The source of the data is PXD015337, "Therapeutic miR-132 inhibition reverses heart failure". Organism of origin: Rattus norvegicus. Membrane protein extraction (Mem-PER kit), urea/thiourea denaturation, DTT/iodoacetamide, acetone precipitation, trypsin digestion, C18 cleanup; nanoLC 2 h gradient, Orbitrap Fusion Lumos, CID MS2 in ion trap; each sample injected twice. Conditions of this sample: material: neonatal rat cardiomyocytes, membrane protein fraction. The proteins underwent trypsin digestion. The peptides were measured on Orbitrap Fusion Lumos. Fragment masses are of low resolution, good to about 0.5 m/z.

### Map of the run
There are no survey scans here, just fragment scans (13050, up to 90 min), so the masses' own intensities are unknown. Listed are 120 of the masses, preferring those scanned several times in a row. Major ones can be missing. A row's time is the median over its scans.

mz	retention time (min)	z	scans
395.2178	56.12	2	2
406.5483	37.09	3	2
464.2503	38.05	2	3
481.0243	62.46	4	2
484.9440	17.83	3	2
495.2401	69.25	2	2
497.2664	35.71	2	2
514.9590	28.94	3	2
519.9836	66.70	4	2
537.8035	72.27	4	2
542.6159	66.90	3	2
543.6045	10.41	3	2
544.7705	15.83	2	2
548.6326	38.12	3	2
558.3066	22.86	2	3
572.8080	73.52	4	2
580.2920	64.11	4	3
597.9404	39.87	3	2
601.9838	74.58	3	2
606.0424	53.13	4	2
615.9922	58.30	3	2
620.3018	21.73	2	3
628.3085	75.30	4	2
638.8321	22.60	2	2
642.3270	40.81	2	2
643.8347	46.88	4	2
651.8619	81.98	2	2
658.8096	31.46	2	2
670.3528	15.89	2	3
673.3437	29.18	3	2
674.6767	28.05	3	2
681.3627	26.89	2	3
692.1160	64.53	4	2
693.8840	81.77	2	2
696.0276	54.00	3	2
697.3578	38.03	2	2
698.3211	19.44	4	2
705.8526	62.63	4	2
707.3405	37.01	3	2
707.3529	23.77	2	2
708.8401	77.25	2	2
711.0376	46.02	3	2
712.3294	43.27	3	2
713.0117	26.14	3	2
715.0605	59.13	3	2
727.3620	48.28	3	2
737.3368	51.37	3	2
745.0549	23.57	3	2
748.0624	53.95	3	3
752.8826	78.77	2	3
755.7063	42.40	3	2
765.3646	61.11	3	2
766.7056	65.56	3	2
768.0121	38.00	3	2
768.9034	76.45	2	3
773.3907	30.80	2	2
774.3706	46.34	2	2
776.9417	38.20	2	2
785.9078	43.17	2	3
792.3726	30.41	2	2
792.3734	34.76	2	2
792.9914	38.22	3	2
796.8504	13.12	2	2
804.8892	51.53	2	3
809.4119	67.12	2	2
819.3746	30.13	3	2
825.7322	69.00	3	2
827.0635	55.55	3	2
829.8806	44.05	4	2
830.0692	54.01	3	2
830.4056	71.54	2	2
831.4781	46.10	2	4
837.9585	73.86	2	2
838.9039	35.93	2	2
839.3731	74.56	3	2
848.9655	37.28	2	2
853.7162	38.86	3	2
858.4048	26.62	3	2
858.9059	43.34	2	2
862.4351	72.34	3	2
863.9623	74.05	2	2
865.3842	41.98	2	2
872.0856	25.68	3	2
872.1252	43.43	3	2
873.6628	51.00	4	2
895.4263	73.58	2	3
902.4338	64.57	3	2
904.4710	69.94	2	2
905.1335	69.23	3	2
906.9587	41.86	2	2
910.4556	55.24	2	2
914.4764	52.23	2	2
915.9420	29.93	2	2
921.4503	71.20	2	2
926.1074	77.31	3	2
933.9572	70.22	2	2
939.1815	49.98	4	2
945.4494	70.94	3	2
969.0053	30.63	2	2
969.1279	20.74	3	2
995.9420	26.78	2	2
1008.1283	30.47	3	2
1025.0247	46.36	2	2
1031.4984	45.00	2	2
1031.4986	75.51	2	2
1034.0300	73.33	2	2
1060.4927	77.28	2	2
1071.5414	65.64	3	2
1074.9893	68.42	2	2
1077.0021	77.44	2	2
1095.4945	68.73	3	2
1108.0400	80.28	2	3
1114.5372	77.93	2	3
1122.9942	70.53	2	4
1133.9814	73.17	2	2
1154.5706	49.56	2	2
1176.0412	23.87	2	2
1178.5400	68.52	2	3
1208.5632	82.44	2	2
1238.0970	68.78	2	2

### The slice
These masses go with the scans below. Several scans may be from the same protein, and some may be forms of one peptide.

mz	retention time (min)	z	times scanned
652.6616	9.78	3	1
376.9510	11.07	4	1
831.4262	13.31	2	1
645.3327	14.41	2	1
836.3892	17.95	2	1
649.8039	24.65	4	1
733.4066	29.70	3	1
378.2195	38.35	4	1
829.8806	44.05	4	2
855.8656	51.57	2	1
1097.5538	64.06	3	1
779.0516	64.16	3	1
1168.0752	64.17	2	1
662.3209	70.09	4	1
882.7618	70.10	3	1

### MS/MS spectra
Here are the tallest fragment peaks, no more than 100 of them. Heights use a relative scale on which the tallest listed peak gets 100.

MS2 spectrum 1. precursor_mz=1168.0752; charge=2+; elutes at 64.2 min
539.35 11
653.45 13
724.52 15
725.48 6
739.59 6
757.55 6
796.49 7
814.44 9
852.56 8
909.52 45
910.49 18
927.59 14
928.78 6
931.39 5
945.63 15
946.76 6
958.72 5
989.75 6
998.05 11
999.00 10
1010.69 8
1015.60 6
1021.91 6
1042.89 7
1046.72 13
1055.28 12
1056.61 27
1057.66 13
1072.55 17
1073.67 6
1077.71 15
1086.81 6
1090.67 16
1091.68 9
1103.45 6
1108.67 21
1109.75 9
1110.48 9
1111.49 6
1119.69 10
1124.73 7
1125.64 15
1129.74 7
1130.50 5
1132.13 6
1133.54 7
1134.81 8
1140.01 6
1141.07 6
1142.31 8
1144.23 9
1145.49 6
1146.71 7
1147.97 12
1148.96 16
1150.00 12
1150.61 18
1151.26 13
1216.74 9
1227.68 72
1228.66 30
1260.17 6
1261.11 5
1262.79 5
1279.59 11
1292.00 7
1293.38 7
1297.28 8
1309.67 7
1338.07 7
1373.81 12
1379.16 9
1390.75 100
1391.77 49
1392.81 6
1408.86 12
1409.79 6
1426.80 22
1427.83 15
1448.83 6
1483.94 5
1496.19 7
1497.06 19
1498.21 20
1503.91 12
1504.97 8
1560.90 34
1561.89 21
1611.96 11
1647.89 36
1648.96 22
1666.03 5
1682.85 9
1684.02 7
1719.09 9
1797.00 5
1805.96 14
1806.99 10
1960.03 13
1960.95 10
Peak labels: {"539.35": "y5", "653.45": "y6 +N", "724.52": "y7 +A", "852.56": "y8 +Q", "909.52": "y9 +G", "1056.61": "y10 +F", "1227.68": "y12 +GN", "1390.75": "y13 +Y", "1503.91": "y14 +I", "1560.90": "y15 +G", "1647.89": "y16 +S", "1805.96": "y18 +SA", "989.75": "y20^2 +TA", "1055.28": "y21^2 +M", "945.63": "b10", "1108.67": "b11 +Y", "1279.59": "b13 +GN", "1426.80": "b14 +F", "1483.94": "b15 +G", "1611.96": "b16 +Q", "1682.85": "b17 +A", "1797.00": "b18 +N", "1960.03": "b19 +Y", "757.55": "b8-H2O", "814.44": "b9-H2O", "927.59": "b10-H2O", "1090.67": "b11-H2O", "1262.79": "b13-NH3", "1408.86": "b14-H2O", "1666.03": "b17-NH3", "725.48": "y7 isotope", "910.49": "y9 isotope", "928.78": "b10-H2O isotope", "946.76": "b10 isotope", "1057.66": "y10 isotope", "1091.68": "b11-H2O isotope", "1109.75": "b11 isotope", "1228.66": "y12 isotope", "1391.77": "y13 isotope", "1427.83": "b14 isotope", "1504.97": "y14 isotope", "1561.89": "y15 isotope", "1648.96": "y16 isotope", "1684.02": "b17 isotope", "1806.99": "y18 isotope"}
Ranked matches:
1. IIMTASASGIYGNFGQANYSAAK, 99%

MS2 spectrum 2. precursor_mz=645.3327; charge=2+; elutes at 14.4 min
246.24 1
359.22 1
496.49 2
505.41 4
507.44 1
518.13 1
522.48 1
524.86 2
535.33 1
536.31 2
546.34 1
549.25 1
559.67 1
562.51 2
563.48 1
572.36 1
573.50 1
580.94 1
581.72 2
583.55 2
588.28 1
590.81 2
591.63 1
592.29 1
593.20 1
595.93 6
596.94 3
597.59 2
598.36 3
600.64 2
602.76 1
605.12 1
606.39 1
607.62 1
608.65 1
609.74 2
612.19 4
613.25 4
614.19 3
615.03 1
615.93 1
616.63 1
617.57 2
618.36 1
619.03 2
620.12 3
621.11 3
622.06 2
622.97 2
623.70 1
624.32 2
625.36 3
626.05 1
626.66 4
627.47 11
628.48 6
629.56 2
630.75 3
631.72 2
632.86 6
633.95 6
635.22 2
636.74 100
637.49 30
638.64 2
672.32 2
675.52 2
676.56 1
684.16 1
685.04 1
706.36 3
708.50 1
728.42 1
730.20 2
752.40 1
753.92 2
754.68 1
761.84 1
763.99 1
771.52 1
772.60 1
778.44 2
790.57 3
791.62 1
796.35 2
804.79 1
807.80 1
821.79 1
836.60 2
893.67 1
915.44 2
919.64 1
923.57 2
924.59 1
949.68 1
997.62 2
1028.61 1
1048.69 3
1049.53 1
Peak labels: {"562.51": "y5", "675.52": "y6 +I", "790.57": "y7 +D", "1048.69": "y9 +EE", "598.36": "b5-NH3", "636.74": "precursor-H2O^2", "791.62": "y7 isotope", "1049.53": "y9 isotope"}
Ranked matches:
1. QLEEDISAKEK, 99%

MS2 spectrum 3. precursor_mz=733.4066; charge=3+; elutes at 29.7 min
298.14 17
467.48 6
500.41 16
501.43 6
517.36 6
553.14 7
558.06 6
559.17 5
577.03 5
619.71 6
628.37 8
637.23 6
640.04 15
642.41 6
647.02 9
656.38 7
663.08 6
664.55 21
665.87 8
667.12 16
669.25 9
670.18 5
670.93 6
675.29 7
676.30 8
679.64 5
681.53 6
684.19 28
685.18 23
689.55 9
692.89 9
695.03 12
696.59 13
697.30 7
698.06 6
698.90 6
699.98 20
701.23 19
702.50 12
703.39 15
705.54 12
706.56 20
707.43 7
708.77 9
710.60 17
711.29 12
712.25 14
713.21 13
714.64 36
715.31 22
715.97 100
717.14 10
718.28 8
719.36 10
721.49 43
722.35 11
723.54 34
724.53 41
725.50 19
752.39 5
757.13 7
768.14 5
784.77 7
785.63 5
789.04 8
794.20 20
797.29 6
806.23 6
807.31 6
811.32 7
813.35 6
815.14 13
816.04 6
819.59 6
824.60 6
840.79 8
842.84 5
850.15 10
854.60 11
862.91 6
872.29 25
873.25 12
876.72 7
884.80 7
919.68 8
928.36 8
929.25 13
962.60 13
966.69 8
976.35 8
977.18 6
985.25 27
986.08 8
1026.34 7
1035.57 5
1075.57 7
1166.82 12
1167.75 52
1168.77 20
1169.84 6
Peak labels: {"500.41": "y4", "815.14": "y16^2", "872.29": "y17^2 +N", "985.25": "y19^2 +LL", "699.98": "y20^3 +K", "724.53": "b7", "850.15": "b17^2", "962.60": "b19^2 +PQ", "854.60": "y8-H2O", "706.56": "b7-H2O", "501.43": "y4 isotope", "725.50": "b7 isotope"}
Ranked matches:
1. TKLLNGPDVETGTSTAIPQKK, 99%

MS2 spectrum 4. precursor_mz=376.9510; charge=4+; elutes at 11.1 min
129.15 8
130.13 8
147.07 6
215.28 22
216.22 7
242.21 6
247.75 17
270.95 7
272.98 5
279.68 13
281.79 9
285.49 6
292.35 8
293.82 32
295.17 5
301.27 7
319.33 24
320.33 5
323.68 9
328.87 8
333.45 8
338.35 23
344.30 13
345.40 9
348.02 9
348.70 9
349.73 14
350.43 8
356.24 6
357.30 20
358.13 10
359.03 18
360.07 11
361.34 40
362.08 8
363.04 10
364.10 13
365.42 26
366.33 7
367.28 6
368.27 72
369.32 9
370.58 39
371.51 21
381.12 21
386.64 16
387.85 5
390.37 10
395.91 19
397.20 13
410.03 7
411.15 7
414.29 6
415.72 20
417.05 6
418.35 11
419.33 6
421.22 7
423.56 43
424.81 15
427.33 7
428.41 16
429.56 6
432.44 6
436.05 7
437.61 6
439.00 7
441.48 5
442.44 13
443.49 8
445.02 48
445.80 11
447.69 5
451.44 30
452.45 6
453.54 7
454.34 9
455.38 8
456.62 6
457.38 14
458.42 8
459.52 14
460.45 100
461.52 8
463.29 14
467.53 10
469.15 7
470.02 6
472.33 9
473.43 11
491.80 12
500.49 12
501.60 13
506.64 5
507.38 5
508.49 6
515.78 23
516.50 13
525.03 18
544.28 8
Peak labels: {"147.07": "y1 +K", "338.35": "y6^2", "395.91": "y7^2 +D", "460.45": "y8^2 +E", "525.03": "y9^2 +E", "293.82": "b5^2", "415.72": "b7^2 +ED", "472.33": "b8^2 +I", "515.78": "b9^2 or y9-H2O^2"}
Ranked matches:
1. SKQLEEDISAKEK, 99%

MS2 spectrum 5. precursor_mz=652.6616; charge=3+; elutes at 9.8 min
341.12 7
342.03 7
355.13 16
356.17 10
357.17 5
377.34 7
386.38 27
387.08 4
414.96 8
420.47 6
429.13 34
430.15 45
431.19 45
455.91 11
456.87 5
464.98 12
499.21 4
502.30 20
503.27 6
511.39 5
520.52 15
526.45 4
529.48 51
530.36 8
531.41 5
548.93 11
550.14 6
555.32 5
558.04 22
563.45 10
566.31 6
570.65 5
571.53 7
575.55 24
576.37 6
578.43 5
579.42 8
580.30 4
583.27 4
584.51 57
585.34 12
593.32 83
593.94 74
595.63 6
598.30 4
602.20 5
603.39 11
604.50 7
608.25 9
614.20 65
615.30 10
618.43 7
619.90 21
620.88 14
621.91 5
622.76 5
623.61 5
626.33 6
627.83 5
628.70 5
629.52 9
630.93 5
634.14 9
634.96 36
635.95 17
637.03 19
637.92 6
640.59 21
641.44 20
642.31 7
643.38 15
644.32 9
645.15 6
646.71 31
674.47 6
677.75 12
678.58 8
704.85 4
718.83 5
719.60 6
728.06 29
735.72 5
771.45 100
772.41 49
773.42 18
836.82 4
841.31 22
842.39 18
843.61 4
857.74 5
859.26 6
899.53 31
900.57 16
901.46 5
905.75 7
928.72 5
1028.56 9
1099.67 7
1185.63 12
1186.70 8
Peak labels: {"502.30": "y4", "603.39": "y5 +T", "674.47": "y6 +A", "771.45": "y7 +P", "899.53": "y9 +GA", "1028.56": "y10 +E", "1099.67": "y11 +A", "629.52": "y13^2 +GT", "429.13": "b8^2", "464.98": "b9^2 +A", "529.48": "b10^2 +E", "558.04": "b11^2 +G", "1185.63": "b12 +A", "593.32": "b12^2", "728.06": "b15^2 +PAT", "841.31": "b17^2 +PE", "455.91": "b9-H2O^2", "520.52": "b10-H2O^2", "548.93": "b11-H2O^2", "386.38": "a3 or y7^2", "584.51": "b12-H2O^2 or b5-H2O", "677.75": "b14^2 or y14^2", "646.71": "precursor-H2O^3", "503.27": "y4 isotope", "772.41": "y7 isotope", "1186.70": "b12 isotope"}
Ranked matches:
1. RKESTPGTAEGAPATPEEK, 99%

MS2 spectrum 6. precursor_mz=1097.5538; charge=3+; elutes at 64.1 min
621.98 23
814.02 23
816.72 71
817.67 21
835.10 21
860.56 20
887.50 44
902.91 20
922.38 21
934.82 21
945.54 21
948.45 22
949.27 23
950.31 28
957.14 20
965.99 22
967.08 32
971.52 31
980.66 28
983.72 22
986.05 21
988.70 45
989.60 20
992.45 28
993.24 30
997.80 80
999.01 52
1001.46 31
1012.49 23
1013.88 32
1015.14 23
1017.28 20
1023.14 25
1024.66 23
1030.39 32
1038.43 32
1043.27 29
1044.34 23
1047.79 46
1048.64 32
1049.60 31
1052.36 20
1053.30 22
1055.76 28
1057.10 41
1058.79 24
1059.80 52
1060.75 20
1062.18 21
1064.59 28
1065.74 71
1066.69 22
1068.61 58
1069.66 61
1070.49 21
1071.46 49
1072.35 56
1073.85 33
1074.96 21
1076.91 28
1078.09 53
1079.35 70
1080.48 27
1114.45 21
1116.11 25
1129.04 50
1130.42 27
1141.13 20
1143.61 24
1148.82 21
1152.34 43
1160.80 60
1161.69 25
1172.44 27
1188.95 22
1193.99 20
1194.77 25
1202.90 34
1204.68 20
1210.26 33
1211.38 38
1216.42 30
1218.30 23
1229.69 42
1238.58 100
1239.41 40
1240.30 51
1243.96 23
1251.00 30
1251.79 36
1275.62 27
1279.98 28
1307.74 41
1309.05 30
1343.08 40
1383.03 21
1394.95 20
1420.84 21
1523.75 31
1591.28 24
Peak labels: {"816.72": "y7", "887.50": "y8 +A", "988.70": "y9 +T", "1059.80": "y10 +A", "1160.80": "y11 +T", "1307.74": "y12 +F", "1394.95": "y13 +S", "1523.75": "y14 +E", "835.10": "b15^2", "1152.34": "b21^2", "1202.90": "b22^2 +T", "1238.58": "b23^2 +A", "992.45": "y19^2 or b18^2", "817.67": "y7 isotope", "989.60": "y9 isotope", "1060.75": "y10 isotope"}
Ranked matches:
1. NFDREIGHKNPSAMAVESFTATAPFVQIGR, 90%

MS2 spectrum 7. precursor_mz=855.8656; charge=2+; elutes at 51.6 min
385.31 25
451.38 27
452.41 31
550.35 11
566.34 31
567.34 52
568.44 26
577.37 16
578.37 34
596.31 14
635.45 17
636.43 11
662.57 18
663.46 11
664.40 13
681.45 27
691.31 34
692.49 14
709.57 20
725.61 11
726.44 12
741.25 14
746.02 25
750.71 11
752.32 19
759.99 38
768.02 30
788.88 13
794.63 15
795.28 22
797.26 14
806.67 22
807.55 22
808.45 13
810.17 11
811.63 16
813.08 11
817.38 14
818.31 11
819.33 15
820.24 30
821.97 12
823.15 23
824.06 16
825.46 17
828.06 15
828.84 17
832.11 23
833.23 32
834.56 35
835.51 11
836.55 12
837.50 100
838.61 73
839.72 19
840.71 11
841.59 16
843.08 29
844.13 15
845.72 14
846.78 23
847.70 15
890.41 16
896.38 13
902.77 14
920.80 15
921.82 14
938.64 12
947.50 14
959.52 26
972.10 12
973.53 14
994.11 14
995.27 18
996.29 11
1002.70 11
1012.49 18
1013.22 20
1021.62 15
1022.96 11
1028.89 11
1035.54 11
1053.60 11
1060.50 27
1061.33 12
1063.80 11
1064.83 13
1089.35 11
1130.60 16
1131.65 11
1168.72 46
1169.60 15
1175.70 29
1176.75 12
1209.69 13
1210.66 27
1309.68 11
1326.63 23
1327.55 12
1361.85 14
Peak labels: {"385.31": "y3 +PLR", "959.52": "y9", "1060.50": "y10 +T", "1175.70": "y11 +D", "1361.85": "y12 +W", "752.32": "b6", "1168.72": "b10", "1326.63": "b12 +SA", "1061.33": "y10 isotope", "1169.60": "b10 isotope", "1176.75": "y11 isotope", "1327.55": "b12 isotope"}
Ranked matches:
1. GYEWDTGDEDSAPLR, 90%

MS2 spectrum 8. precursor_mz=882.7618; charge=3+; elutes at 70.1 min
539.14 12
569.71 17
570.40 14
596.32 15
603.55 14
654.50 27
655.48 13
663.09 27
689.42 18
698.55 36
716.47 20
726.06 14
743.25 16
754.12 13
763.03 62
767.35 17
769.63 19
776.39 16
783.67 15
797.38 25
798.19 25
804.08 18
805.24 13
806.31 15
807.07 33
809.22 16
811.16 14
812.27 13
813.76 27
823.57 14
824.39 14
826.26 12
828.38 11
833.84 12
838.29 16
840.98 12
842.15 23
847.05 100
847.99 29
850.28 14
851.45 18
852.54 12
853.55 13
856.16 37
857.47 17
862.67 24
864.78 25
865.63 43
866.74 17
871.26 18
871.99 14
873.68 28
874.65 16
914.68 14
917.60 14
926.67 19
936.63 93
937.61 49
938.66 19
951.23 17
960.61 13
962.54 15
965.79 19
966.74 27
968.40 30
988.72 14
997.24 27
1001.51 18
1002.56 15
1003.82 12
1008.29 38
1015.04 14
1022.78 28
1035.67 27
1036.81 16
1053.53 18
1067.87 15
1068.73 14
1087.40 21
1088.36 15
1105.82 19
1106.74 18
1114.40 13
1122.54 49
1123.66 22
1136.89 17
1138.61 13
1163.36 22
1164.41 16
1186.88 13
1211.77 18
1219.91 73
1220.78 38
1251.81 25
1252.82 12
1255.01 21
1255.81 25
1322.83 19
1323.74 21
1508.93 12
Peak labels: {"603.55": "y5", "716.47": "y6 +L", "936.63": "y8 +GY", "1035.67": "y9 +V", "1122.54": "y10 +S", "1251.81": "y11 +E", "1322.83": "y12 +A", "1508.93": "y13 +W", "823.57": "y14^2 +H", "1163.36": "y20^2", "1219.91": "y21^2 +L", "1001.51": "b9", "1138.61": "b10 +H", "663.09": "b11^2 +W", "698.55": "b12^2 +A", "763.03": "b13^2 +E", "856.16": "b15^2 +SV", "1022.78": "b18^2 +GYL", "1087.40": "b19^2 +E", "1136.89": "b20^2 +V", "847.05": "b15-H2O^2", "937.61": "y8 isotope", "1036.81": "y9 isotope", "1123.66": "y10 isotope", "1252.82": "y11 isotope"}
Ranked matches:
1. HALDQYSGEHWAESVGYLEVSLR, 99%

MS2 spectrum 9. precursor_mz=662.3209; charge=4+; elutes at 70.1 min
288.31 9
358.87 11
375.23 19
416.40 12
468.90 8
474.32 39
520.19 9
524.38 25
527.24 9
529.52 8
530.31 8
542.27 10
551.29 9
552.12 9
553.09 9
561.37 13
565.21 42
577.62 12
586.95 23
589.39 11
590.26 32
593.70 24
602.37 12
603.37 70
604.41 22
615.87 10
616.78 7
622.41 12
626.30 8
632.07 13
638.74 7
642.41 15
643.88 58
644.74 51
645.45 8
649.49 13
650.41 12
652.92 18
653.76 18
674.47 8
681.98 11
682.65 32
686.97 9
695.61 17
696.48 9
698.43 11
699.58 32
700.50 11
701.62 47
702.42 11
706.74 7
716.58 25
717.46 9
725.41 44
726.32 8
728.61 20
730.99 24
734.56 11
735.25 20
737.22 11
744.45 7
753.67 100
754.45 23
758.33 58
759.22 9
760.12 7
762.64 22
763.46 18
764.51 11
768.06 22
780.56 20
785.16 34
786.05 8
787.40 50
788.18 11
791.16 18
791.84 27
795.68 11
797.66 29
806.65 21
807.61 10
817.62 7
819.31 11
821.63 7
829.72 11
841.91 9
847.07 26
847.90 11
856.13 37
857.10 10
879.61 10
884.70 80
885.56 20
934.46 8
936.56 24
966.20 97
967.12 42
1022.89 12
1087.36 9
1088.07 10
The same neutral mass as scan 8, at another charge and at about the same time. Shared peaks include that scan's b15^2, y5, y6 and y8.
Peak labels: {"288.31": "y2 +LR", "375.23": "y3 +S", "474.32": "y4 +V", "603.37": "y5 +E", "716.58": "y6 +L", "879.61": "y7 +Y", "936.56": "y8 +G", "626.30": "y11^2 +ESV", "565.21": "b5", "806.65": "b14^2", "856.13": "b15^2 +V", "884.70": "b16^2 +G", "590.26": "b16^3", "966.20": "b17^2 +Y", "725.41": "b19^3 +LE", "758.33": "b20^3 +V", "698.43": "b12^2 or y6-H2O", "787.40": "b21^3 or a7", "604.41": "y5 isotope", "717.46": "y6 isotope"}
Ranked matches:
1. HALDQYSGEHWAESVGYLEVSLR, 99%

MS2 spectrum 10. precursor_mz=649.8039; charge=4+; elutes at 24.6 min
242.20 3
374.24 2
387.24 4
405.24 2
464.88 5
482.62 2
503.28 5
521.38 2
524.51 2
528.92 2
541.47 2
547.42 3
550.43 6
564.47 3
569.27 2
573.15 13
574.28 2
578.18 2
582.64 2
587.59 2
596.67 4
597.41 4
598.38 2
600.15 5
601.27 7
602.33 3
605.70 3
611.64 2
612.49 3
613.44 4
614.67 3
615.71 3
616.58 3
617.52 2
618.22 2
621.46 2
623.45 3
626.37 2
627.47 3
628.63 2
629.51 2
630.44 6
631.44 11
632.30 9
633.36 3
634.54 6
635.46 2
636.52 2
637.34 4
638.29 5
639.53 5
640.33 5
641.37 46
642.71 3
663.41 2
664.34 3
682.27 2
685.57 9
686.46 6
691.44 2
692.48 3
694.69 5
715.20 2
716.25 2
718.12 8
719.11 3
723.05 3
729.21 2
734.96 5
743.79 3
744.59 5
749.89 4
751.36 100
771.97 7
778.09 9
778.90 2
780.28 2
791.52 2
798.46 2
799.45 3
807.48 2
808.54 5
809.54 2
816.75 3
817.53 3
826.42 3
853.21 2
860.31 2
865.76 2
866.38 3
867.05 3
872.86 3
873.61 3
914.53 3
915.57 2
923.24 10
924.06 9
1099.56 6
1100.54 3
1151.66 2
Peak labels: {"663.41": "y6", "791.52": "y7 +Q", "573.15": "y10^2 +TDH", "923.24": "y16^2", "751.36": "b6"}
Ranked matches:
1. QHEEKVTEEVQDTDHQVWSGSK, 99%

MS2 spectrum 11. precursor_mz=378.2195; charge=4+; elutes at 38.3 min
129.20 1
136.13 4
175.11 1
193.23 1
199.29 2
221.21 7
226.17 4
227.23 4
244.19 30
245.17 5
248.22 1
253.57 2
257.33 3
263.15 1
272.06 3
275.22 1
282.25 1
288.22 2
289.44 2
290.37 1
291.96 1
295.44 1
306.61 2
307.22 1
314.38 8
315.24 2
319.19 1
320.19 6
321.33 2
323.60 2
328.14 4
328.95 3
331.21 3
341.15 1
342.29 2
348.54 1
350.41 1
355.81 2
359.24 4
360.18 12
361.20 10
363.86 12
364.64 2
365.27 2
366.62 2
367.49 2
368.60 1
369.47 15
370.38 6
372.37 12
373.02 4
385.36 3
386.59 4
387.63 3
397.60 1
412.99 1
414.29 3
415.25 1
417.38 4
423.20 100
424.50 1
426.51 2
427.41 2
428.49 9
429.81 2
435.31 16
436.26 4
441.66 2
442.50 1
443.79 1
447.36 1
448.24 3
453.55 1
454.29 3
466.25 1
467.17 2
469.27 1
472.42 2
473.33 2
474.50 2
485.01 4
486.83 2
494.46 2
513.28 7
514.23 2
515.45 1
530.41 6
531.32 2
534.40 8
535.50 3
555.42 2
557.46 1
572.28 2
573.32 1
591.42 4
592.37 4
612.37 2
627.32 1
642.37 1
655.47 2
Peak labels: {"288.22": "y2 +LR", "385.36": "y3 +P", "314.38": "b5^2", "363.86": "b6^2 +V"}
Ranked matches:
1. QAWKLVSGPGTPLR, 99%

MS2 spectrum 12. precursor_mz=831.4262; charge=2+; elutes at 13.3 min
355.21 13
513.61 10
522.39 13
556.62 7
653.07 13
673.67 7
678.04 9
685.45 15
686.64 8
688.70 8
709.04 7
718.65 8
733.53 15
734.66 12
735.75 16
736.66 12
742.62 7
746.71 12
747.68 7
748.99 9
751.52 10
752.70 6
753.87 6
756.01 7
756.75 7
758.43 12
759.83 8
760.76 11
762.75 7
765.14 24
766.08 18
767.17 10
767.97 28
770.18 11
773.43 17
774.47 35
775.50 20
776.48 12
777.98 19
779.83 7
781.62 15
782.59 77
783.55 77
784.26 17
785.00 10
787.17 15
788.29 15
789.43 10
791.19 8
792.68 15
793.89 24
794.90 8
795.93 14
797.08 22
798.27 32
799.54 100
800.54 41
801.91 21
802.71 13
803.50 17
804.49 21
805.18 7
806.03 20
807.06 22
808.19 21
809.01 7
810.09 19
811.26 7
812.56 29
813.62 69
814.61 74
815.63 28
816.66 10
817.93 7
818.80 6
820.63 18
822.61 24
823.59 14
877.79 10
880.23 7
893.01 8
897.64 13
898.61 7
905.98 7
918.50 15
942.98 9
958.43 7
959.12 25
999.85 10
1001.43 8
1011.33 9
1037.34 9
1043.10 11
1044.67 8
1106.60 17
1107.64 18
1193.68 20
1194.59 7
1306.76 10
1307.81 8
Peak labels: {"1106.60": "y9", "1193.68": "y10 +S", "1306.76": "y11 +L", "746.71": "y13^2 +GK", "556.62": "b6", "782.59": "b8 +PE", "897.64": "b9 +D", "822.61": "precursor-H2O^2", "898.61": "b9 isotope", "1194.59": "y10 isotope", "1307.81": "y11 isotope"}
Ranked matches:
1. LGGKLSPEDKETMEK, 99%

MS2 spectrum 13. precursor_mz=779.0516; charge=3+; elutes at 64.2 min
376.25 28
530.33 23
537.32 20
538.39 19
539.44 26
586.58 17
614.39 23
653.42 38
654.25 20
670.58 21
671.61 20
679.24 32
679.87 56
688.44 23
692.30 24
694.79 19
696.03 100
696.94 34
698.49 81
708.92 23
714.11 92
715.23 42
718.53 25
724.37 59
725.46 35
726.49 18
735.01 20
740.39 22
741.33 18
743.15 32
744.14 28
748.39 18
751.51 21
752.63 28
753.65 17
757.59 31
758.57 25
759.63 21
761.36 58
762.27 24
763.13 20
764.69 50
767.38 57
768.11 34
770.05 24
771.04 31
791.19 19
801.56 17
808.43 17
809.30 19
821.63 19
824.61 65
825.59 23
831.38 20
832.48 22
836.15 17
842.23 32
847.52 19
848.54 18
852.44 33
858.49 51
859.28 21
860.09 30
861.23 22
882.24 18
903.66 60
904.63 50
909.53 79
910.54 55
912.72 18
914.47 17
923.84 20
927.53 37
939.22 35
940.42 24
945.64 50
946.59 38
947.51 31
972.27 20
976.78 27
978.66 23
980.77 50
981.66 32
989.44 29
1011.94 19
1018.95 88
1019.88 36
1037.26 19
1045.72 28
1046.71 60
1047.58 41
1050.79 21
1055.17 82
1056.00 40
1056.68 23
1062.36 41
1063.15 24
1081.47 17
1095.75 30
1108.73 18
Same neutral mass as scan 1, at another charge and at about the same time. The peaks in common include scan 1's y5, y6, y7, y8, y9, y10, y20^2 and y21^2.
Peak labels: {"376.25": "y4", "539.44": "y5 +Y", "653.42": "y6 +N", "724.37": "y7 +A", "852.44": "y8 +Q", "909.53": "y9 +G", "1056.68": "y10 +F", "614.39": "y12^2 +GN", "696.03": "y13^2 +Y", "752.63": "y14^2 +I", "824.61": "y16^2 +SG", "860.09": "y17^2 +A", "903.66": "y18^2 +S", "939.22": "y19^2 +A", "989.44": "y20^2 +T", "1055.17": "y21^2 +M", "530.33": "b5", "688.44": "b7 +SA", "832.48": "b9 +SG", "945.64": "b10 +I", "1108.73": "b11 +Y", "714.11": "b14^2 +GNF", "842.23": "b17^2 +GQA", "980.77": "b19^2 +NY", "654.25": "y6 isotope", "725.46": "y7 isotope", "910.54": "y9 isotope", "946.59": "b10 isotope"}
Ranked matches:
1. IIMTASASGIYGNFGQANYSAAK, 99%

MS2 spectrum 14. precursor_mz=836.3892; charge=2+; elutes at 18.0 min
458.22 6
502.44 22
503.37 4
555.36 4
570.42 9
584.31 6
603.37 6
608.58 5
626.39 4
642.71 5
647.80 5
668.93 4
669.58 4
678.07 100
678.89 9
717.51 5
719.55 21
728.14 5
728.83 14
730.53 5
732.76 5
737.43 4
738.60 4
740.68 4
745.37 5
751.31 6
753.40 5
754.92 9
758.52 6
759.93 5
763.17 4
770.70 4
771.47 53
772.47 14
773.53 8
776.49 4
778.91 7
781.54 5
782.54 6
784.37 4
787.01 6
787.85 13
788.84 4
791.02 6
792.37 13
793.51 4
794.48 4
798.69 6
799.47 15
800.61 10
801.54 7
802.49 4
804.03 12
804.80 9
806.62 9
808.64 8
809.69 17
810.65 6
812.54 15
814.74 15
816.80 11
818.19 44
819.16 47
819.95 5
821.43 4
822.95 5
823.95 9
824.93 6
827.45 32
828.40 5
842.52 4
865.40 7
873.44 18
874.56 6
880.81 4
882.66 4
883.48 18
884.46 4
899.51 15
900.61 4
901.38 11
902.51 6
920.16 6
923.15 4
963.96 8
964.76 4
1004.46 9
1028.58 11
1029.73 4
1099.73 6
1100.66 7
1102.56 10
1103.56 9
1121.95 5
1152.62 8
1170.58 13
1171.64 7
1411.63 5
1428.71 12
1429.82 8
Compared with scan 5, this peptide measures about 284.20 Da lighter. Recurring here: that scan's y4, y5, y7, y9 and y10. Moved by the same mass: that scan's b12 to 901.38 (b10 here).
Peak labels: {"502.44": "y4", "603.37": "y5 +T", "771.47": "y7 +PA", "842.52": "y8 +A", "899.51": "y9 +G", "1028.58": "y10 +E", "678.07": "y14^2", "901.38": "b10", "1170.58": "b13 +PAT", "753.40": "y7-H2O", "719.55": "y15-H2O^2", "555.36": "b6-H2O", "626.39": "b7-H2O", "883.48": "b10-H2O", "1152.62": "b13-H2O", "745.37": "a8", "873.44": "a10", "827.45": "precursor-H2O^2", "503.37": "y4 isotope", "772.47": "y7 isotope", "884.46": "b10-H2O isotope", "900.61": "y9 isotope", "902.51": "b10 isotope", "1029.73": "y10 isotope", "1171.64": "b13 isotope"}
Ranked matches:
1. ESTPGTAEGAPATPEEK, 99%

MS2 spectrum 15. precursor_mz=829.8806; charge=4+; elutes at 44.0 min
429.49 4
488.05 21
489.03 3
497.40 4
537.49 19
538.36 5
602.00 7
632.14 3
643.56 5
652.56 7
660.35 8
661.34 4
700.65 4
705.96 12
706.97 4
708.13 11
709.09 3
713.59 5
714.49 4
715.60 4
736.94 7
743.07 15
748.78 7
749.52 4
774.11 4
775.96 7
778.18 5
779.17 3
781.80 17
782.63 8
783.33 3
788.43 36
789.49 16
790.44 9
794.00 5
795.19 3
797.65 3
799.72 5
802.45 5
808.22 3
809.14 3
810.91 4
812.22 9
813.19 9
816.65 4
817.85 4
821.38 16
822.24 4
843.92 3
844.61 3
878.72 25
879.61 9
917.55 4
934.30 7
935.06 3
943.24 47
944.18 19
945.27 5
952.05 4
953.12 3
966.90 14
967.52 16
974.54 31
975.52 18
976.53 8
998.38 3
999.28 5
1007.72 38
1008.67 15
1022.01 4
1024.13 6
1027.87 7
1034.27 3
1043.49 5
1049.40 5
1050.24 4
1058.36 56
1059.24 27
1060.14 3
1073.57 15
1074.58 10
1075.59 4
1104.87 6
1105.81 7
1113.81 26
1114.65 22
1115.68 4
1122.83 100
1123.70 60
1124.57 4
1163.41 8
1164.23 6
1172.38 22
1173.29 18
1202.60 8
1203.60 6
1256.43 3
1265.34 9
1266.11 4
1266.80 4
Peak labels: {"917.55": "y8", "878.72": "y15^2", "943.24": "y16^2 +E", "1007.72": "y17^2 +E", "1058.36": "y18^2 +T", "705.96": "y18^3", "1122.83": "y19^2 +E", "1172.38": "y20^2 +V", "1265.34": "y21^2 +W", "497.40": "b4", "660.35": "b5 +Y", "788.43": "b6 +Q", "974.54": "b7 +W", "488.05": "b7^2", "1073.57": "b8 +V", "537.49": "b8^2", "1202.60": "b9 +E", "1113.81": "y19-H2O^2", "781.80": "b12^2 or y20^3", "661.34": "b5 isotope", "789.49": "b6 isotope", "975.52": "b7 isotope", "1074.58": "b8 isotope", "1203.60": "b9 isotope"}
Ranked matches:
1. HVEMYQWVETEESNEYTEDGQVKKETK, 99%

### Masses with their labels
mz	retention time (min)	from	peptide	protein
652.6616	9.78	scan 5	RKESTPGTAEGAPATPEEK	Smpx
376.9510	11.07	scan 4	SKQLEEDISAKEK	Tpm1
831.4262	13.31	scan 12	LGGKLSPEDKETMEK	Hspa5
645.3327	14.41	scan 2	QLEEDISAKEK	Tpm1
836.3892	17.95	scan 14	ESTPGTAEGAPATPEEK	Smpx
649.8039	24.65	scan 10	QHEEKVTEEVQDTDHQVWSGSK	Os9
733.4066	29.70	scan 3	TKLLNGPDVETGTSTAIPQKK	Tmem165
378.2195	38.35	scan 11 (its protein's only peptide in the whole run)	QAWKLVSGPGTPLR	Kif26a (rests on one peptide)
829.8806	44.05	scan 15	HVEMYQWVETEESNEYTEDGQVKKETK	Tmem43
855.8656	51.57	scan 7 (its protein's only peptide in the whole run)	GYEWDTGDEDSAPLR	Bcl2 (rests on one peptide)
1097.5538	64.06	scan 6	NFDREIGHKNPSAMAVESFTATAPFVQIGR	Tmem43
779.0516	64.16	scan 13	IIMTASASGIYGNFGQANYSAAK	Hsd17b4
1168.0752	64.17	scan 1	IIMTASASGIYGNFGQANYSAAK	Hsd17b4
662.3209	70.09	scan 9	HALDQYSGEHWAESVGYLEVSLR	Crtap
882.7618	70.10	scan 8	HALDQYSGEHWAESVGYLEVSLR	Crtap

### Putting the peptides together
- Scans 2 and 4: 2 peptides of Tropomyosin 1 (Tpm1, F7FIS4). These scans cover residues 36-48 of its 326 residues.
- Scans 5 and 14: 2 peptides of Small muscular protein (Smpx, Q925F0). These scans cover residues 33-51 of its 85 residues.
- Scans 6 and 15: 2 peptides of Transmembrane protein 43 (Tmem43, Q5XIP9). These scans cover residues 118-144 and 160-189 of its 400 residues.